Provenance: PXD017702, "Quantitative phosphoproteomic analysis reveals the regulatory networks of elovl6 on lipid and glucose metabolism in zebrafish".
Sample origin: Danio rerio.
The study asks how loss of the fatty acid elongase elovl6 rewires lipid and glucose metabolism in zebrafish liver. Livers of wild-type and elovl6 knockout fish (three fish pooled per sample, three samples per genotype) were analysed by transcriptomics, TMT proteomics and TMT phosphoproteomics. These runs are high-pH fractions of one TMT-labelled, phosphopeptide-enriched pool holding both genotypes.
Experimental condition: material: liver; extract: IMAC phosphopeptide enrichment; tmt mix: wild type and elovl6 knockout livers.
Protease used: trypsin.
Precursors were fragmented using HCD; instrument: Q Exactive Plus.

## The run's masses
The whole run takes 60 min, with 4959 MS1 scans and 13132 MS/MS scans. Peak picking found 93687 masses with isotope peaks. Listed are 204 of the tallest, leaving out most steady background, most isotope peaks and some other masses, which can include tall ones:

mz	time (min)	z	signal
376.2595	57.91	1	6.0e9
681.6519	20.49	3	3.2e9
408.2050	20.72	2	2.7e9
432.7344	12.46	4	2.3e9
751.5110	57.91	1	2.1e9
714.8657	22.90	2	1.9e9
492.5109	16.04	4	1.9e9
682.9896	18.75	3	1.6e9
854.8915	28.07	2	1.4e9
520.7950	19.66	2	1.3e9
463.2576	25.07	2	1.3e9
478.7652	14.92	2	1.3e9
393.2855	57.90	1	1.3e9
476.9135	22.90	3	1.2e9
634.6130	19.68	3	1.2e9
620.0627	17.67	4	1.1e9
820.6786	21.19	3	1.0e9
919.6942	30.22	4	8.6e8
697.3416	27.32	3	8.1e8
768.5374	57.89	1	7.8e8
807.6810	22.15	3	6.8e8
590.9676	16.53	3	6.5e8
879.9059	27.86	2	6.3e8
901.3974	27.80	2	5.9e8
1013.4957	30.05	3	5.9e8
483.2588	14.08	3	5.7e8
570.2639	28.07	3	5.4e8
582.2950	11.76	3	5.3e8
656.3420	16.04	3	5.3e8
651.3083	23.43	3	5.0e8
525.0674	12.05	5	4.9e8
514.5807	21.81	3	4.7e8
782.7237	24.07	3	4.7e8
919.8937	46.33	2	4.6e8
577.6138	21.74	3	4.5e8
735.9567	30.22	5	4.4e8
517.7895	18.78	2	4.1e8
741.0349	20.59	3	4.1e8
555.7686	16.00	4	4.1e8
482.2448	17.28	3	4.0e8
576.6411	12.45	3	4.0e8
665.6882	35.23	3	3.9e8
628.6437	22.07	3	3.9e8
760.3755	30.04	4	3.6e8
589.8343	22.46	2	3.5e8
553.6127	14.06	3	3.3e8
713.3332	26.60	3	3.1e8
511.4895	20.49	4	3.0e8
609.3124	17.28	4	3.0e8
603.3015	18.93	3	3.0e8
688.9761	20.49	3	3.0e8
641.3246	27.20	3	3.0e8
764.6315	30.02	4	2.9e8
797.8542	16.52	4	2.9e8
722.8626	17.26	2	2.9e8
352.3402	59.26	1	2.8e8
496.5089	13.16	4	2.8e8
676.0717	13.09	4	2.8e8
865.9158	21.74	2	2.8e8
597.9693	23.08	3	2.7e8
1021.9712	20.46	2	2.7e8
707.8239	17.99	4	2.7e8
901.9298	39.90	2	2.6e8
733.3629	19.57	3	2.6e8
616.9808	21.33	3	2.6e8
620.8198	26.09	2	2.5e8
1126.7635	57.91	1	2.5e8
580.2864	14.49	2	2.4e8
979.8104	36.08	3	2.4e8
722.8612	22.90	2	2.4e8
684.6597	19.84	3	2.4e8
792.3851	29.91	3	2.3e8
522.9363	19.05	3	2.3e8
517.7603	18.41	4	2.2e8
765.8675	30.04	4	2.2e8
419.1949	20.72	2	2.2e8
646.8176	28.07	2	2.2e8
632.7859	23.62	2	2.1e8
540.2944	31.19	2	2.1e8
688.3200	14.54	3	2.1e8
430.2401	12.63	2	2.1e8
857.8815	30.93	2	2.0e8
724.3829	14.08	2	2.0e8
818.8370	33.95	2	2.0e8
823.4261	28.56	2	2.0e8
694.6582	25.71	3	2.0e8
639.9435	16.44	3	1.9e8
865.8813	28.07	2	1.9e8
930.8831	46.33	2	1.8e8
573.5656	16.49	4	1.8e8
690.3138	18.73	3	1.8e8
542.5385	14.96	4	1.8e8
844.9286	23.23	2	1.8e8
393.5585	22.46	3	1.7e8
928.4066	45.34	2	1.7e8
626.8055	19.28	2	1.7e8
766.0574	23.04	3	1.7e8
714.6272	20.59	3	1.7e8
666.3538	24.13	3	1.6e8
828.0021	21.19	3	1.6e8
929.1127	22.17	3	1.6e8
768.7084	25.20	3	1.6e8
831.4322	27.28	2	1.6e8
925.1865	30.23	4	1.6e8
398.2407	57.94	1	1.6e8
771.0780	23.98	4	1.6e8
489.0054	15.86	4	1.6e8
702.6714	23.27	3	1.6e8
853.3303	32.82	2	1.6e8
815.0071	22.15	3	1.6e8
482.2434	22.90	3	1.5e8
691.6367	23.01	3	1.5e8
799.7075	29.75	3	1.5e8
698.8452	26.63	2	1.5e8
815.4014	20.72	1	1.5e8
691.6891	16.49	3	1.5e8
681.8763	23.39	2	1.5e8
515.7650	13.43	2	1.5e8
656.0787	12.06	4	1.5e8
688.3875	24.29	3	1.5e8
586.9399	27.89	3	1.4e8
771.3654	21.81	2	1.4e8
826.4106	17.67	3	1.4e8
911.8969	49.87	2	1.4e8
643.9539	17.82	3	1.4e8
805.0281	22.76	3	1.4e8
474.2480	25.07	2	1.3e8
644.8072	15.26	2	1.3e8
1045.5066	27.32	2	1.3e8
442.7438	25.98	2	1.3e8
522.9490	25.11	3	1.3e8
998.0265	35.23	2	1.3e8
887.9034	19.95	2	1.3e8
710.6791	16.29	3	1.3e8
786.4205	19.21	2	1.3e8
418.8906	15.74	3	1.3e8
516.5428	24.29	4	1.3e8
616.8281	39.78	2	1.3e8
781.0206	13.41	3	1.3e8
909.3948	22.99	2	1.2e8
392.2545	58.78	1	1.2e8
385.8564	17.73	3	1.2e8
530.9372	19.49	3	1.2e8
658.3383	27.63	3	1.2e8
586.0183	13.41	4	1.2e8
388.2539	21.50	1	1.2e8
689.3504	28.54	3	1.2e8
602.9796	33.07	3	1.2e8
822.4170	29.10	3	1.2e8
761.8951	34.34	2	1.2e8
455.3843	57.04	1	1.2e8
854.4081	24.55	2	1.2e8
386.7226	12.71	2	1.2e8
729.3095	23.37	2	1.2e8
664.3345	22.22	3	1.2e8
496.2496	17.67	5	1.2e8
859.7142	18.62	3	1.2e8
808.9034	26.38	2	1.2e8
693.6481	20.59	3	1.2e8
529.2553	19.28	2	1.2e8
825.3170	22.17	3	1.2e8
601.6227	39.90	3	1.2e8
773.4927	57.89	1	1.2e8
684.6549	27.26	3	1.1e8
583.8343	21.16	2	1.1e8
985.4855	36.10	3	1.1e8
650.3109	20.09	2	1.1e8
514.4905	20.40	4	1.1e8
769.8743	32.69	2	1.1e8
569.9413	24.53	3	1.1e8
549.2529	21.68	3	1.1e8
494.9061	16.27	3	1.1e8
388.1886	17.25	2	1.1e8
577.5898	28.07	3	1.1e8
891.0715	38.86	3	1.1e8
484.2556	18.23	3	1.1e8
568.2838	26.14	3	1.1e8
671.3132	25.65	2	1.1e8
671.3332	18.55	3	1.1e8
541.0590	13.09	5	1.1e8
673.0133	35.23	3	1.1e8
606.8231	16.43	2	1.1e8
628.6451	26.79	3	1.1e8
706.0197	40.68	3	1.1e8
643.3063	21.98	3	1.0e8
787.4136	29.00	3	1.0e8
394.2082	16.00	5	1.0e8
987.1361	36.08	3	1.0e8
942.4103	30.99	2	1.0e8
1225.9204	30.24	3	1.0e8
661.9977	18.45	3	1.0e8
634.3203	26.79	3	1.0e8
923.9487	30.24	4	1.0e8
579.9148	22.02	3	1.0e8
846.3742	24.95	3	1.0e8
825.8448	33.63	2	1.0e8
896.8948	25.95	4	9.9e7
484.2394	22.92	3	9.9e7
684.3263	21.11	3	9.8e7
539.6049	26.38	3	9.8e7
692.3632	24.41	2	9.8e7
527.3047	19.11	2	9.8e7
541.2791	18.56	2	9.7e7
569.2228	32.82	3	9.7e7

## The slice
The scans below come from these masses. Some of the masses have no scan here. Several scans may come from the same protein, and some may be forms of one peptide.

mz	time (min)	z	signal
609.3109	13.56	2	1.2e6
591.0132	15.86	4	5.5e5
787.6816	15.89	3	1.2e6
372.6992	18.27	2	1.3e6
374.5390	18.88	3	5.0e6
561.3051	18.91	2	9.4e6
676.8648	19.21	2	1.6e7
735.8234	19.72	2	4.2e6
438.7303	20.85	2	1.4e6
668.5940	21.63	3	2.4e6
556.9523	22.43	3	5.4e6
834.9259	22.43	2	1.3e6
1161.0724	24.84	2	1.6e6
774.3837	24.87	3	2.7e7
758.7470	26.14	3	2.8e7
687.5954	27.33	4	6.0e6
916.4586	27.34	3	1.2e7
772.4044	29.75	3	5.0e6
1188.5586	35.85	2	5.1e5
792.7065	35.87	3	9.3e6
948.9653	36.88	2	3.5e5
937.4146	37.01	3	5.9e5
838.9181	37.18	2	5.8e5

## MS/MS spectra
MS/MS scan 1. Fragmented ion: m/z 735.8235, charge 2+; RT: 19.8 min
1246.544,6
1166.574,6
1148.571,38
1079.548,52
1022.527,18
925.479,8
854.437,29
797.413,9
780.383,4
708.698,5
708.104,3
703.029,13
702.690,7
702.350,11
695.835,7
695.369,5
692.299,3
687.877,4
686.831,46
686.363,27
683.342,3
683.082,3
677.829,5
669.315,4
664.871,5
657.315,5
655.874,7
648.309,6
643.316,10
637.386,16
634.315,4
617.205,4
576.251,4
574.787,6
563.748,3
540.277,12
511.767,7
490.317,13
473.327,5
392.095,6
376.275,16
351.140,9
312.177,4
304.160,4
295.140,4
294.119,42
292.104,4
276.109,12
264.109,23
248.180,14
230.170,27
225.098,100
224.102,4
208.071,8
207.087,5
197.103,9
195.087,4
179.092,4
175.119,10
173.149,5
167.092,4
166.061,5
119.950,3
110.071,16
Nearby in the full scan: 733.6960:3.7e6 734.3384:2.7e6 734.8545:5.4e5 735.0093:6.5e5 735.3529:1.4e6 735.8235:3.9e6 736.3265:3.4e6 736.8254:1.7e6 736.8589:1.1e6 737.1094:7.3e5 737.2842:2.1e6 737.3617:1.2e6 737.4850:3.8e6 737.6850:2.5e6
Candidate sequences: unknown

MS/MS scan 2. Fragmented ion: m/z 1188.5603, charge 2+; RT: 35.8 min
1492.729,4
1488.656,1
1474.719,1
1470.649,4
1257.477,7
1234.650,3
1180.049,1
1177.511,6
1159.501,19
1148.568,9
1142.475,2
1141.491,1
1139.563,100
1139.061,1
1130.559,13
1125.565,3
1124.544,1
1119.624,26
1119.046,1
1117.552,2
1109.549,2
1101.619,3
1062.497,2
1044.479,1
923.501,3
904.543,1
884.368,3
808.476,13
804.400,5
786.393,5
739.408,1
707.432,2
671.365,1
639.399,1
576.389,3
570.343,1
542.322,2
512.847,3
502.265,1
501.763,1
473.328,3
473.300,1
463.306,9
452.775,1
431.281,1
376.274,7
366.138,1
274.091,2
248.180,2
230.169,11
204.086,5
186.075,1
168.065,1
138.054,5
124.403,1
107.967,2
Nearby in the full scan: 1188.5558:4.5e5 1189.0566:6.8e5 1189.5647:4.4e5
Candidate sequences: {"(+229.16)-SRS(+79.97)EDEEDPVDTMISK(+229.16)": "probable, 90%", "(+229.16)-S(+79.97)RSEDEEDPVDTMISK(+229.16)": "outside chance, 5%"}
The doubt is over which residue is modified.
Interpreted peaks under the best match: cleaved tag at 230.169, y1 at 376.274, y2 at 463.306, b2 at 473.300, b3-H3PO4 at 542.322, y3 at 576.389, b4-H3PO4 at 671.365, y4 at 707.432, b5-H3PO4 at 786.393, y5 at 808.476, b5 at 884.368, y6 at 923.501, b7-H3PO4 at 1044.479, y8-H2O at 1101.619, y8 at 1119.624, precursor-H3PO4^2+ at 1139.563, b8-H3PO4 at 1159.501, y9 at 1234.650, b8 at 1257.477, b11-H3PO4 at 1470.649, y11-H2O at 1474.719, y11 at 1492.729

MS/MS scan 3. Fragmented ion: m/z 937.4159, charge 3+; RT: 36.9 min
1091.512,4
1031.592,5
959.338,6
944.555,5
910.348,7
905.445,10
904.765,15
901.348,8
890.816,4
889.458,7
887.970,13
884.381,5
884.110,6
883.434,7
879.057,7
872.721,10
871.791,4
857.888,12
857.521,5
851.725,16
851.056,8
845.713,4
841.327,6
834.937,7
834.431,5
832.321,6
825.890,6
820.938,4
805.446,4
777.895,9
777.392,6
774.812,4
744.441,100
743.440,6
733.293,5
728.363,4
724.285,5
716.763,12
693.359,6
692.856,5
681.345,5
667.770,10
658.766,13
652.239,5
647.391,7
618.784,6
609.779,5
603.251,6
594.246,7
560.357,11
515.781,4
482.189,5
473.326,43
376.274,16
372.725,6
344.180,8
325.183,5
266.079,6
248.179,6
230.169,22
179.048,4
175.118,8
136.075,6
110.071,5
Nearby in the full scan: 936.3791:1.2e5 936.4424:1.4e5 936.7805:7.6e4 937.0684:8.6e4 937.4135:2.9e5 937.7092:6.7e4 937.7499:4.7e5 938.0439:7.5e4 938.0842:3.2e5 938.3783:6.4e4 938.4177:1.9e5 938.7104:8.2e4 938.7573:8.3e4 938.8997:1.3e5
Candidate sequences: {"(+229.16)-SASS(+79.97)HS(+79.97)DIEEMTDSSLPSSPK(+229.16)": "uncertain, 40%", "(+229.16)-S(+79.97)ASSHS(+79.97)DIEEMTDSSLPSSPK(+229.16)": "outside chance, 25%", "(+229.16)-SAS(+79.97)SHS(+79.97)DIEEMTDSSLPSSPK(+229.16)": "outside chance, 25%"}
The doubt is over which residue is modified.
Interpreted peaks under the best match: immonium H at 110.071, cleaved tag at 230.169, y5^2+ at 372.725, y1 at 376.274, y2 at 473.326, b7-H3PO4^2+ at 482.189, y3 at 560.357, b9-H3PO4^2+ at 603.251, y4 at 647.391, b9^2+ at 652.239, b10-H3PO4^2+ at 667.770, b5-H3PO4 at 681.345, b10^2+ at 716.763, b11-H3PO4^2+ at 733.293, y5 at 744.441, b13-H3PO4^2+ at 841.327, y6 at 857.521, y7 at 944.555, y8 at 1031.592

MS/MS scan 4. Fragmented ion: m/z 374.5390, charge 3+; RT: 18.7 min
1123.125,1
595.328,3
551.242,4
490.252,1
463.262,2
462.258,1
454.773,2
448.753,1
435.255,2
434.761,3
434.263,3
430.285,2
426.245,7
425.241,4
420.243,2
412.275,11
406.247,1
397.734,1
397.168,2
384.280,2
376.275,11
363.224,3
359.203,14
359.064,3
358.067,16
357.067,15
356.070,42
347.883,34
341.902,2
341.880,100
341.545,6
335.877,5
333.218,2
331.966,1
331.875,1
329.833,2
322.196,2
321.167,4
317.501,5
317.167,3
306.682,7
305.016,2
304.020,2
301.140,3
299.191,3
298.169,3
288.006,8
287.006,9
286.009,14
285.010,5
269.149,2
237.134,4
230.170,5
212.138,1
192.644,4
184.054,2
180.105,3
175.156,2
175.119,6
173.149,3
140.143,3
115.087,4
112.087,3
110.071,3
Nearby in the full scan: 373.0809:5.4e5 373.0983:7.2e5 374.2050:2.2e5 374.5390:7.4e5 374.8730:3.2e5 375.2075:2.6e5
Candidate sequences: {"(+229.16)-S(+79.97)LPRPSR": "uncertain, 45%"}
Interpreted peaks: immonium R-NH3 at 112.087, y1 at 175.119, y3^2+ at 180.105, cleaved tag at 230.170, y5-NH3^2+ at 298.169, y5^2+ at 306.682, b4-H3PO4^2+ at 333.218, precursor-H3PO4^3+ at 341.880, y3 at 359.203, y6^2+ at 363.224, b1 at 397.168, b2-H3PO4 at 412.275, y5-NH3 at 595.328

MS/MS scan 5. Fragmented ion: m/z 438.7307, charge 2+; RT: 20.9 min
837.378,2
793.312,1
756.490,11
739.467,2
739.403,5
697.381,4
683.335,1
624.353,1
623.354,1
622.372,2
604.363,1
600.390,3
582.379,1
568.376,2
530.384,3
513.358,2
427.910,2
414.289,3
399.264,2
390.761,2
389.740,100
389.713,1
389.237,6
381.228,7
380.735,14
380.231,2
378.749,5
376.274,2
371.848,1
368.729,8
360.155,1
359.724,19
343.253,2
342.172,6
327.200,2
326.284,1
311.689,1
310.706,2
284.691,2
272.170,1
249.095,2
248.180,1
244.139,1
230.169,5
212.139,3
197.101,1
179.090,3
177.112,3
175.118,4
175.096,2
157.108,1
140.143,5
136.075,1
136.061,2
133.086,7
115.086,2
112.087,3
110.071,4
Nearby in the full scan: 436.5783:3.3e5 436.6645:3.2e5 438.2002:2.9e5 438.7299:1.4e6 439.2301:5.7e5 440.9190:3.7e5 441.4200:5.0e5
Candidate sequences: not identified

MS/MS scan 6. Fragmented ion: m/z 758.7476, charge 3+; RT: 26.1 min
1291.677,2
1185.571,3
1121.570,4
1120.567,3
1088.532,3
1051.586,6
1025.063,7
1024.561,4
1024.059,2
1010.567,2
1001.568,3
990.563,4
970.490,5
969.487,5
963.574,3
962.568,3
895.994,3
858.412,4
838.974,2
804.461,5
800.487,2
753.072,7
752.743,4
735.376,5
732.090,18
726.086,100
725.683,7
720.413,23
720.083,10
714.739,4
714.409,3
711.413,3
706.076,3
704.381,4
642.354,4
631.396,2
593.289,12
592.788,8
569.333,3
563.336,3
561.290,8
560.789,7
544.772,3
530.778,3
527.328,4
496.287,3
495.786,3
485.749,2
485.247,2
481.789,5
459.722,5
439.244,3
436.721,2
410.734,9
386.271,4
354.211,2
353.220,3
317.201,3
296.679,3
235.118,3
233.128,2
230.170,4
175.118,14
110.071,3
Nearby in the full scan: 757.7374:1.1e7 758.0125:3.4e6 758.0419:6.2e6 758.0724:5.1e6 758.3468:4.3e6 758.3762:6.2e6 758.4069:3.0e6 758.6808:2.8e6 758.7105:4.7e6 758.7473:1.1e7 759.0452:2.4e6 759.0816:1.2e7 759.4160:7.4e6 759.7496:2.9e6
Candidate sequences: {"(+229.16)-RNS(+79.97)TTVVRPNVVPSSPVR": "favoured, 80%"}
Interpreted peaks: y1 at 175.118, cleaved tag at 230.170, y3-NH3 at 354.211, b1 at 386.271, b8-H3PO4^2+ at 563.336, b3-H3PO4 at 569.333, y6 at 642.354, precursor-H3PO4^3+ at 726.086, precursor-H2O^3+ at 752.743, precursor-NH3^3+ at 753.072, y15^2+ at 804.461, y16-H3PO4^2+ at 838.974, y17-H3PO4^2+ at 895.994, b17-H3PO4^2+ at 1001.568, y10 at 1051.586

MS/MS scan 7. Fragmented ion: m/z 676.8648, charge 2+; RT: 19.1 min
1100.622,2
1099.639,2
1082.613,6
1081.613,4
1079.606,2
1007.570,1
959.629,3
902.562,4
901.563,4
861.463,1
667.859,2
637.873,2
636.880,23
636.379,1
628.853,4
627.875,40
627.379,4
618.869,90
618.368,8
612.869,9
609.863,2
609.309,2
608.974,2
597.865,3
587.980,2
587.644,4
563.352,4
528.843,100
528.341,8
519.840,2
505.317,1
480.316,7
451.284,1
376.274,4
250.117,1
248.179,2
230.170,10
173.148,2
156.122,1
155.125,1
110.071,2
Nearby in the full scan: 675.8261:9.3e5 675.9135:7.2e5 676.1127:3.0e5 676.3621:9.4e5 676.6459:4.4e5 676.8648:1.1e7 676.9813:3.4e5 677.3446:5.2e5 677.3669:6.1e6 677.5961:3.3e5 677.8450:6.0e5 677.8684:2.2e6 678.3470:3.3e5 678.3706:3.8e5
Candidate sequences: {"(+42.01)-SS(+79.97)PPK(+229.16)EK(+229.16)": "probable, 90%"}
Interpreted peaks: cleaved tag at 230.170, y1 at 376.274, y4^2+ at 480.316, y2 at 505.317, y5-H2O^2+ at 519.840, y5^2+ at 528.843, y6-H3PO4^2+ at 563.352, precursor-H3PO4^2+ at 627.875, precursor-H2O^2+ at 667.859, y4 at 959.629

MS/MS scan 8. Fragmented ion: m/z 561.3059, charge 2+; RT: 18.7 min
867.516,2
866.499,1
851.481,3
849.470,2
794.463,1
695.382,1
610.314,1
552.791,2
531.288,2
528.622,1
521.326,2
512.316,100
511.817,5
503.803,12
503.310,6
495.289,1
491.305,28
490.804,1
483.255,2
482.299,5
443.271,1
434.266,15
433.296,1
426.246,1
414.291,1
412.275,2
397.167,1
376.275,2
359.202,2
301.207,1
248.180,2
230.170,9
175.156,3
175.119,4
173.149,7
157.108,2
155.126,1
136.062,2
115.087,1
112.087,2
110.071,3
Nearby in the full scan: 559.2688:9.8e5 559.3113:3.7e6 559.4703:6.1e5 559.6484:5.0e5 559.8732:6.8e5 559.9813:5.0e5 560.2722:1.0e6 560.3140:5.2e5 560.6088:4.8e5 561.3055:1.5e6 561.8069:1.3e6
Candidate sequences: {"(+229.16)-S(+79.97)LPRPSR": "uncertain, 45%"}
Interpreted peaks: immonium R-NH3 at 112.087, y1-H2O at 157.108, y1 at 175.119, cleaved tag at 230.170, y3 at 359.202, b1 at 397.167, b2-H3PO4 at 412.275, precursor-H3PO4^2+ at 512.316, precursor-NH3^2+ at 552.791

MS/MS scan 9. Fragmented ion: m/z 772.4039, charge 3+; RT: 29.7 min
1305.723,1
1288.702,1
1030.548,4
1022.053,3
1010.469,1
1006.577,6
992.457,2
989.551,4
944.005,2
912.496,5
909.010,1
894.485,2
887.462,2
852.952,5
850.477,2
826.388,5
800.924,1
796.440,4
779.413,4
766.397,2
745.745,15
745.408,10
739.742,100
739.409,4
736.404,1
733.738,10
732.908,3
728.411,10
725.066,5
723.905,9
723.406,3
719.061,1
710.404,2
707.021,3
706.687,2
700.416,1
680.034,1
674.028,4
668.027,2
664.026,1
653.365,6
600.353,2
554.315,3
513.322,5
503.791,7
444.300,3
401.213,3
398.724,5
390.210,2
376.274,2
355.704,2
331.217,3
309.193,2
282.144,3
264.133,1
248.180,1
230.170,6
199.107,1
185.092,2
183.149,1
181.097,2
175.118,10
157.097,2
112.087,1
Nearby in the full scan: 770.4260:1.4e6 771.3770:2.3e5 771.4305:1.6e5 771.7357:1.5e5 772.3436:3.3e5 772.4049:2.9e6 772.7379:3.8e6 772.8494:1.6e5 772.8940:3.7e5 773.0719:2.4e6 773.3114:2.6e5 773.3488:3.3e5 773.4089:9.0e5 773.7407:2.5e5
Candidate sequences: {"(+229.16)-TIS(+79.97)SQPSPTTPLPAARPER": "secure, 98%"}
Interpreted peaks: immonium R-NH3 at 112.087, internal PS-CO at 157.097, y1 at 175.118, internal PT-H2O at 181.097, internal PS at 185.092, internal PT at 199.107, cleaved tag at 230.170, internal PSP-H2O at 264.133, internal PSP at 282.144, b1 at 331.217, y7-NH3^2+ at 390.210, y7^2+ at 398.724, y3 at 401.213, b2 at 444.300, y9^2+ at 503.791, b3-H3PO4 at 513.322, y10^2+ at 554.315, b4-H3PO4 at 600.353, y12^2+ at 653.365, b5-H3PO4 at 728.411, y14-H2O^2+ at 736.404, precursor-H3PO4^3+ at 739.742, y14^2+ at 745.408, precursor-H2O^3+ at 766.397, y7-NH3 at 779.413, y7 at 796.440, y15-NH3^2+ at 800.924, b5 at 826.388, y16^2+ at 852.952, y17-H3PO4^2+ at 887.462, b16-H3PO4^2+ at 909.010, b7-H3PO4 at 912.496, y18-H3PO4^2+ at 944.005, y9-NH3 at 989.551, b7-H2O at 992.457, y9 at 1006.577, b7 at 1010.469, b18-H3PO4^2+ at 1022.053, y12-NH3 at 1288.702, y12 at 1305.723

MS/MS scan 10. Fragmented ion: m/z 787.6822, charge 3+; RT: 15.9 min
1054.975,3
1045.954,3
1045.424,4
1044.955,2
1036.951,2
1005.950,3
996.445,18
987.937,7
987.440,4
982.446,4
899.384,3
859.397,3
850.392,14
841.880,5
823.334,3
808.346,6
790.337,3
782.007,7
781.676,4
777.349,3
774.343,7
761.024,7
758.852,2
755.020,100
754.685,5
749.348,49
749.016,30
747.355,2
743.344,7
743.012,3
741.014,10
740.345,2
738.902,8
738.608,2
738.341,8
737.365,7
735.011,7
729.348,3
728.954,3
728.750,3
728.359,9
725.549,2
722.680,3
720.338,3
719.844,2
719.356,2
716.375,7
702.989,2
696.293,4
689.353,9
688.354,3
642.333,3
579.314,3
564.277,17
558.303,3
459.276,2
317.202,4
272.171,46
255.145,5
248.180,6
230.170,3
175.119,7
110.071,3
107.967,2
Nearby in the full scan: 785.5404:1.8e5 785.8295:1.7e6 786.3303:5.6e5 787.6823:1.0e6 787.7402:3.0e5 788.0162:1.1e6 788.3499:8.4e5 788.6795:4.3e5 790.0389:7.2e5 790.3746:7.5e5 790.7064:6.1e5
Candidate sequences: {"(+229.16)-SAAAADRERGS(+79.97)GDEDYEPR": "secure, 99%"}
Interpreted peaks: y1 at 175.119, cleaved tag at 230.170, y2-NH3 at 255.145, y2 at 272.171, b1 at 317.202, b3 at 459.276, y4 at 564.277, b9^2+ at 579.314, b11-H3PO4^2+ at 642.333, y12-H3PO4^2+ at 696.293, b6 at 716.375, b13-H3PO4^2+ at 728.359, precursor-H3PO4^3+ at 755.020, y13-H3PO4^2+ at 774.343, b13^2+ at 777.349, precursor-H2O^3+ at 781.676, precursor-NH3^3+ at 782.007, y6-H2O at 790.337, y6 at 808.346, y13^2+ at 823.334, b15-H3PO4^2+ at 850.392, b15^2+ at 899.384, b17-H3PO4^2+ at 996.445

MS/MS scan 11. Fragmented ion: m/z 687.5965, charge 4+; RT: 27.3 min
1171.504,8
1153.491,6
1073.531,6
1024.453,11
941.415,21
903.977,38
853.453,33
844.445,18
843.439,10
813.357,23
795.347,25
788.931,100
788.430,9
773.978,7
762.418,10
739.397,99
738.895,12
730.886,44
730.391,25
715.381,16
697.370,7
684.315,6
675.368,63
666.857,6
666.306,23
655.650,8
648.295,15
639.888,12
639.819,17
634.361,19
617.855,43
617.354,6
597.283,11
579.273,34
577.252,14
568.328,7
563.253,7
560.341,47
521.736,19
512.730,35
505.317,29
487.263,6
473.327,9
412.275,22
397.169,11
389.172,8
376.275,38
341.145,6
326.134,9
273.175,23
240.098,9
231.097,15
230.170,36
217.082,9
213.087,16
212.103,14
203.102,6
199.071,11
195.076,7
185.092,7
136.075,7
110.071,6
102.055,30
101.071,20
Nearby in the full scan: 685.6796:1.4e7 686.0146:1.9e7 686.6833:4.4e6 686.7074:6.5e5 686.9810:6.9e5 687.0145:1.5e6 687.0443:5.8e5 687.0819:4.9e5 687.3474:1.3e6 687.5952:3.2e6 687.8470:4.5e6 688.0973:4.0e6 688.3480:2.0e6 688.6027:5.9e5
Candidate sequences: {"(+229.16)-S(+79.97)ISSEQTEVQDDK(+229.16)QEEK(+229.16)": "secure, 98%"}
Interpreted peaks: immonium Q at 101.071, immonium E at 102.055, internal SE-H2O at 199.071, internal TE-CO at 203.102, internal TE-H2O at 213.087, internal SE at 217.082, cleaved tag at 230.170, internal TE at 231.097, y1 at 376.275, b1 at 397.169, b2-H3PO4 at 412.275, y2 at 505.317, y5^2+ at 560.341, b3-H2O at 579.273, b3 at 597.283, y6^2+ at 617.855, y3 at 634.361, b4-H2O at 666.306, y7-NH3^2+ at 666.857, y7^2+ at 675.368, b4 at 684.315, b5-H3PO4 at 715.381, y8-H2O^2+ at 730.391, y8-NH3^2+ at 730.886, y8^2+ at 739.397, y4 at 762.418, y9^2+ at 788.931, b5-H2O at 795.347, b5 at 813.357, b6-H3PO4 at 843.439, y10-H2O^2+ at 844.445, y10^2+ at 853.453, y11^2+ at 903.977, b6 at 941.415, b7-H2O at 1024.453, b8-H3PO4 at 1073.531, b8-H2O at 1153.491, b8 at 1171.504

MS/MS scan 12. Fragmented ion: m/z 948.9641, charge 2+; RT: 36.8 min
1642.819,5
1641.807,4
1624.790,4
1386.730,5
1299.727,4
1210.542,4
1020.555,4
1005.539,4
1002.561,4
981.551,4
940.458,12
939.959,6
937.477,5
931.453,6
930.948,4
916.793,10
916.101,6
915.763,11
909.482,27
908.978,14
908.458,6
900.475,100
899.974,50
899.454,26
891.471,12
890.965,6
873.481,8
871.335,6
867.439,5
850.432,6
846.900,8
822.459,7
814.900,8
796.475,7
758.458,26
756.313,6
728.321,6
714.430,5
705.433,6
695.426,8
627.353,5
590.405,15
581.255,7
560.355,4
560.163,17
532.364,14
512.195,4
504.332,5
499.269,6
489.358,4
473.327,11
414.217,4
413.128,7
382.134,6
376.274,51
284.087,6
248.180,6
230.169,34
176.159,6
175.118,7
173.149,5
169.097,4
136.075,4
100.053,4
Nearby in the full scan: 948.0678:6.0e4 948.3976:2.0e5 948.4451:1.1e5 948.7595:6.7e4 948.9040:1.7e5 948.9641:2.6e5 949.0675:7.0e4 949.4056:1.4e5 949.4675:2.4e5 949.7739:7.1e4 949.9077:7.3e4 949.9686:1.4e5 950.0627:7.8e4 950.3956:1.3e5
Candidate sequences: {"(+229.16)-S(+79.97)DSSTYEIDTIK(+229.16)": "favoured, 80%"}
Interpreted peaks: immonium Y at 136.075, cleaved tag at 230.169, y1 at 376.274, b2-H3PO4 at 414.217, y2 at 489.358, b2 at 512.195, y3 at 590.405, y4 at 705.433, precursor-H3PO4^2+ at 899.974, precursor-H3PO4^2+ 13C at 900.475, precursor-H2O^2+ at 939.959, precursor-NH3^2+ at 940.458

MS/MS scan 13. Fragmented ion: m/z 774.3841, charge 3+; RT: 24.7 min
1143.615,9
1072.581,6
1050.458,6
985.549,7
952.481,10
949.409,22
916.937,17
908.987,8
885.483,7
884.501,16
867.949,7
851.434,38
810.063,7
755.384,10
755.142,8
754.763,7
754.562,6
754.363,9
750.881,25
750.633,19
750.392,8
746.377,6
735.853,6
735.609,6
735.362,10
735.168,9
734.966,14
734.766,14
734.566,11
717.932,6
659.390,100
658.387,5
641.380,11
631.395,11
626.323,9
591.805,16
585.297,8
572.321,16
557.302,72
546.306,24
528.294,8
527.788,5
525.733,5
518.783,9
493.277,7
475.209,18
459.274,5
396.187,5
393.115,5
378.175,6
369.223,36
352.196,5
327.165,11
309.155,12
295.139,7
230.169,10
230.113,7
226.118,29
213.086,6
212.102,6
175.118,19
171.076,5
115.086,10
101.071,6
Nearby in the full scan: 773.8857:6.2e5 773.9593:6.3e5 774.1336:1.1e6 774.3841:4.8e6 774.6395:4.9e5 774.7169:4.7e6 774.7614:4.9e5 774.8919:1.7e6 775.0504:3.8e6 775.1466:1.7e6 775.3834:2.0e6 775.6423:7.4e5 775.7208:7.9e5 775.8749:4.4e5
Candidate sequences: {"(+229.16)-TQSLPQTSAQTPQS(+79.97)PPTSR": "secure, 99%"}
Interpreted peaks: immonium Q at 101.071, y1 at 175.118, internal QT-H2O at 212.102, internal PQ at 226.118, internal QT at 230.113, cleaved tag at 230.169, internal PQT-H2O at 309.155, internal PQT at 327.165, internal PQS(+79.97) at 393.115, b2 at 459.274, y8^2+ at 475.209, y9^2+ at 525.733, b3-H2O at 528.294, b3 at 546.306, y5 at 557.302, y6-H3PO4 at 626.323, a4 at 631.395, b4-H2O at 641.380, b4 at 659.390, y8-H3PO4 at 851.434, b6 at 884.501, y8 at 949.409, y9-H3PO4 at 952.481, b7 at 985.549, y9 at 1050.458, b8 at 1072.581, b9 at 1143.615

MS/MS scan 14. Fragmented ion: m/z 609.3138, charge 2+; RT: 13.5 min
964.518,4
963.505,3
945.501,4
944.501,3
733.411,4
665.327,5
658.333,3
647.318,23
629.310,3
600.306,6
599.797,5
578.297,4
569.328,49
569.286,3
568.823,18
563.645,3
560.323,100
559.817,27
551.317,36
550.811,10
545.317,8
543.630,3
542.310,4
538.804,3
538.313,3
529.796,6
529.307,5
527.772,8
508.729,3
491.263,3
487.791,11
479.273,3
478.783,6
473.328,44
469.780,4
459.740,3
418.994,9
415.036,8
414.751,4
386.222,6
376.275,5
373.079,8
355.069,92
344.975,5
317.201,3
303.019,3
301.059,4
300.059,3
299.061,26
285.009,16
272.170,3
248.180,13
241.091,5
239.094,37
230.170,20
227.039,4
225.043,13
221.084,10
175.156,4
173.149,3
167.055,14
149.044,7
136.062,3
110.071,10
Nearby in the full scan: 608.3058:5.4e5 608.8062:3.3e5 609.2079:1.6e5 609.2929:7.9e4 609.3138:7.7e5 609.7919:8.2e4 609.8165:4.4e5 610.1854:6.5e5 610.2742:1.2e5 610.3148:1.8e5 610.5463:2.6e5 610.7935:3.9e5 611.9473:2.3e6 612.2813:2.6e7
Candidate sequences: {"(+229.16)-SSSSS(+79.97)PK(+229.16)": "favoured, 75%"}
Interpreted peaks: cleaved tag at 230.170, b1 at 317.201, y1 at 376.275, b2-H2O at 386.222, y2 at 473.328, b3 at 491.263, precursor-H3PO4^2+ at 560.323, b4 at 578.297, precursor-H2O^2+ at 600.306, b5-H3PO4 at 647.318

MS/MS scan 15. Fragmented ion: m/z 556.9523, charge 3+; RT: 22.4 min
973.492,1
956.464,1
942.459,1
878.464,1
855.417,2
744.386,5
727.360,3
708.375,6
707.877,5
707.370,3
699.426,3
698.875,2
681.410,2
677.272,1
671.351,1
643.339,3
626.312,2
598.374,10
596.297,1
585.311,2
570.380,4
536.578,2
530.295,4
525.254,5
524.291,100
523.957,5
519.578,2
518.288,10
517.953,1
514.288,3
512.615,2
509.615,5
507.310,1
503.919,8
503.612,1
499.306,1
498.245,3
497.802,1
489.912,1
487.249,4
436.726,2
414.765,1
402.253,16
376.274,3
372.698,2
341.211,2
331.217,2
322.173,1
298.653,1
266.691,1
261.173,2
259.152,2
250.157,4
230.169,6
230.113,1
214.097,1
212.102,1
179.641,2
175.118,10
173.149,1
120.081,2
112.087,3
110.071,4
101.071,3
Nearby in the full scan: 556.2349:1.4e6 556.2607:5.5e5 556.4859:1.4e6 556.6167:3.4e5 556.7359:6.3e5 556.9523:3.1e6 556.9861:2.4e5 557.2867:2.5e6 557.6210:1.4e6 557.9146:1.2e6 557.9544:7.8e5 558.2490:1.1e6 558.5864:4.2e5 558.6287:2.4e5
Candidate sequences: {"(+229.16)-TAPVTQTGS(+79.97)WRR": "probable, 95%"}
Interpreted peaks: immonium Q at 101.071, immonium R-NH3 at 112.087, y1 at 175.118, internal TQ-H2O at 212.102, internal TQ at 230.113, cleaved tag at 230.169, y3^2+ at 259.152, y5-H3PO4^2+ at 322.173, b1 at 331.217, y6-H3PO4^2+ at 372.698, b2 at 402.253, y7-H3PO4^2+ at 436.726, y8-H3PO4^2+ at 487.249, b3 at 499.306, precursor-H3PO4^3+ at 524.291, a4 at 570.380, y10-H3PO4^2+ at 585.311, b4 at 598.374, y5-H3PO4 at 643.339, b5-H2O at 681.410, b11-H3PO4^2+ at 698.875, b5 at 699.426, y6-H3PO4 at 744.386, y8-H3PO4 at 973.492

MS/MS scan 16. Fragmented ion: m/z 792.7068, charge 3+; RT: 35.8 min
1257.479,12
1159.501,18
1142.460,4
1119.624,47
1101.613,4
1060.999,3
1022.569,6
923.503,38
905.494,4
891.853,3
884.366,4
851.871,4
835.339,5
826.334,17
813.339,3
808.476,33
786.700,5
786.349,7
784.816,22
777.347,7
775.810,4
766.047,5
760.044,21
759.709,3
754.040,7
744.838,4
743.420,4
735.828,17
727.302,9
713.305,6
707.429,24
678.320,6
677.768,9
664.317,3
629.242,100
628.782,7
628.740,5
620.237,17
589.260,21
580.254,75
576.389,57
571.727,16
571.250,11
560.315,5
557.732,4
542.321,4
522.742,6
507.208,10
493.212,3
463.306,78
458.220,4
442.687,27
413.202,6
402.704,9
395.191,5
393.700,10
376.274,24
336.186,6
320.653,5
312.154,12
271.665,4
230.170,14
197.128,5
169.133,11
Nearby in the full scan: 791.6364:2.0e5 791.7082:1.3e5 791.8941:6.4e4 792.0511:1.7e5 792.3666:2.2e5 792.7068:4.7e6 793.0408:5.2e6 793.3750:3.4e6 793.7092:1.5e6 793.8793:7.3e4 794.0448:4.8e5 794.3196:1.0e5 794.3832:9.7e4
Same neutral mass as scan 2, at another charge and at about the same time. A modification may sit on another residue here, which would move the fragments between the two sites. Shared peaks include scan 2's b8, y1, y2, y3, y4, y5, y6 and y8.
Candidate sequences: {"(+229.16)-S(+79.97)RSEDEEDPVDTMISK(+229.16)": "uncertain, 55%", "(+229.16)-SRS(+79.97)EDEEDPVDTMISK(+229.16)": "uncertain, 40%"}
The doubt is over which residue is modified.
Interpreted peaks under the best match: internal PV-CO at 169.133, internal PV at 197.128, cleaved tag at 230.170, b3-H3PO4^2+ at 271.665, internal DPV at 312.154, b3^2+ at 320.653, b4-H3PO4^2+ at 336.186, y1 at 376.274, b5-H3PO4^2+ at 393.700, internal PVDT at 413.202, b5^2+ at 442.687, b6-H3PO4^2+ at 458.220, y2 at 463.306, b6^2+ at 507.208, b7-H3PO4^2+ at 522.742, b3-H3PO4 at 542.321, y8^2+ at 560.315, b7^2+ at 571.727, y3 at 576.389, b8-H3PO4^2+ at 580.254, b8-H2O^2+ at 620.237, b9-H3PO4^2+ at 628.782, b8^2+ at 629.242, b9^2+ at 677.768, b10-H3PO4^2+ at 678.320, y4 at 707.429, b10^2+ at 727.302, b11-H3PO4^2+ at 735.828, precursor-H3PO4^3+ at 760.044, b11-H2O^2+ at 775.810, b11^2+ at 784.816, b12-H3PO4^2+ at 786.349, precursor-H2O^3+ at 786.700, y5 at 808.476, b12-H2O^2+ at 826.334, b12^2+ at 835.339, b13-H3PO4^2+ at 851.871, b5 at 884.366, b13-H2O^2+ at 891.853, y6-H2O at 905.494, y6 at 923.503, y7 at 1022.569, y8-H2O at 1101.613, y8 at 1119.624, b7 at 1142.460, b8-H3PO4 at 1159.501, b8 at 1257.479

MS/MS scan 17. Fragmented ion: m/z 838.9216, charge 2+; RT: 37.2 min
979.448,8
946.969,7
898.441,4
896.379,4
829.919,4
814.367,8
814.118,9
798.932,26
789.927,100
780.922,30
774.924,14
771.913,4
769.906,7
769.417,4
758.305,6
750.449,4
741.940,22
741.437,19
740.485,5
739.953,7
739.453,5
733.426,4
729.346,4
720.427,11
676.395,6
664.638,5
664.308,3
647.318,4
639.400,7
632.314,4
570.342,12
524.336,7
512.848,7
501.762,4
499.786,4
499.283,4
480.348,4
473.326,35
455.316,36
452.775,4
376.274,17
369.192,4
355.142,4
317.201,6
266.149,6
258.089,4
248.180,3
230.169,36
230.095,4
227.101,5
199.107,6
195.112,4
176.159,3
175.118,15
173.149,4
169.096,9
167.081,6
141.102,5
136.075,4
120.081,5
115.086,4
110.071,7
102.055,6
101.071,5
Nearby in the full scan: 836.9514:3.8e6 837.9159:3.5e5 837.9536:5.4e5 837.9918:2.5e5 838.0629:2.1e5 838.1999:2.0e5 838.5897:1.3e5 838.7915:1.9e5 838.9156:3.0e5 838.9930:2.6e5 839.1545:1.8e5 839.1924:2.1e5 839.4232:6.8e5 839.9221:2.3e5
Candidate sequences: no confident match

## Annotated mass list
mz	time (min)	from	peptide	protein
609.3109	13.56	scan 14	(+229.16)-SSSSS(+79.97)PK(+229.16) (uncertain)	pabir2, if the peptide is right
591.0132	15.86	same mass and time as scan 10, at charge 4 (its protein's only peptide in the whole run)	(+229.16)-SAAAADRERGS(+79.97)GDEDYEPR	golph3a (rests on one peptide)
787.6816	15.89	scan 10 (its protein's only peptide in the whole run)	(+229.16)-SAAAADRERGS(+79.97)GDEDYEPR	golph3a (rests on one peptide)
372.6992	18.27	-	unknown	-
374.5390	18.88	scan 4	(+229.16)-S(+79.97)LPRPSR (only a guess)	nav2a, if the peptide is right
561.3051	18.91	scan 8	(+229.16)-S(+79.97)LPRPSR (only a guess)	nav2a, if the peptide is right
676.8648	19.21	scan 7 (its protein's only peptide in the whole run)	(+42.01)-SS(+79.97)PPK(+229.16)EK(+229.16)	dap (rests on one peptide)
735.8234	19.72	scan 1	unknown	-
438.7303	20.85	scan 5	unknown	-
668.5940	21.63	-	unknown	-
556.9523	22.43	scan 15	(+229.16)-TAPVTQTGS(+79.97)WRR	nav2a
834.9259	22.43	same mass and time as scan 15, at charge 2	(+229.16)-TAPVTQTGS(+79.97)WRR	nav2a
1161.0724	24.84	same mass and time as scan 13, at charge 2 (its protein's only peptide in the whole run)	(+229.16)-TQSLPQTSAQTPQS(+79.97)PPTSR	afap1l2 (rests on one peptide)
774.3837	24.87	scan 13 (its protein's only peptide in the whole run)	(+229.16)-TQSLPQTSAQTPQS(+79.97)PPTSR	afap1l2 (rests on one peptide)
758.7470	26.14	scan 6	(+229.16)-RNS(+79.97)TTVVRPNVVPSSPVR (uncertain)	pabir2, if the peptide is right
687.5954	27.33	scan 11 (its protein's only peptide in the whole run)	(+229.16)-S(+79.97)ISSEQTEVQDDK(+229.16)QEEK(+229.16)	ilkap (rests on one peptide)
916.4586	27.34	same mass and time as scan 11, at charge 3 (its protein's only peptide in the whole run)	(+229.16)-S(+79.97)ISSEQTEVQDDK(+229.16)QEEK(+229.16)	ilkap (rests on one peptide)
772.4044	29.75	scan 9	(+229.16)-TIS(+79.97)SQPSPTTPLPAARPER	pitpnm2
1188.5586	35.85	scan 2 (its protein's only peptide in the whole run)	(+229.16)-SRS(+79.97)EDEEDPVDTMISK(+229.16) (site uncertain)	coa4 (rests on one peptide)
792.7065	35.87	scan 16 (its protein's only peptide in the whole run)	(+229.16)-S(+79.97)RSEDEEDPVDTMISK(+229.16) (site uncertain)	coa4 (rests on one peptide)
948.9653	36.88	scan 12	(+229.16)-S(+79.97)DSSTYEIDTIK(+229.16) (uncertain)	pitpnm2, if the peptide is right
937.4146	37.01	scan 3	(+229.16)-SASS(+79.97)HS(+79.97)DIEEMTDSSLPSSPK(+229.16) (site uncertain)	nav2a
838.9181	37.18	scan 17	unknown	-

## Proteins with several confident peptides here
- Scans 3 and 15: 2 peptides of Neuron navigator 2 isoform X1 (nav2a, A0A8M9QCH2). These scans cover residues 995-1006 and 1736-1756 of its 2372 residues. Scans 4 and 8 may belong here too.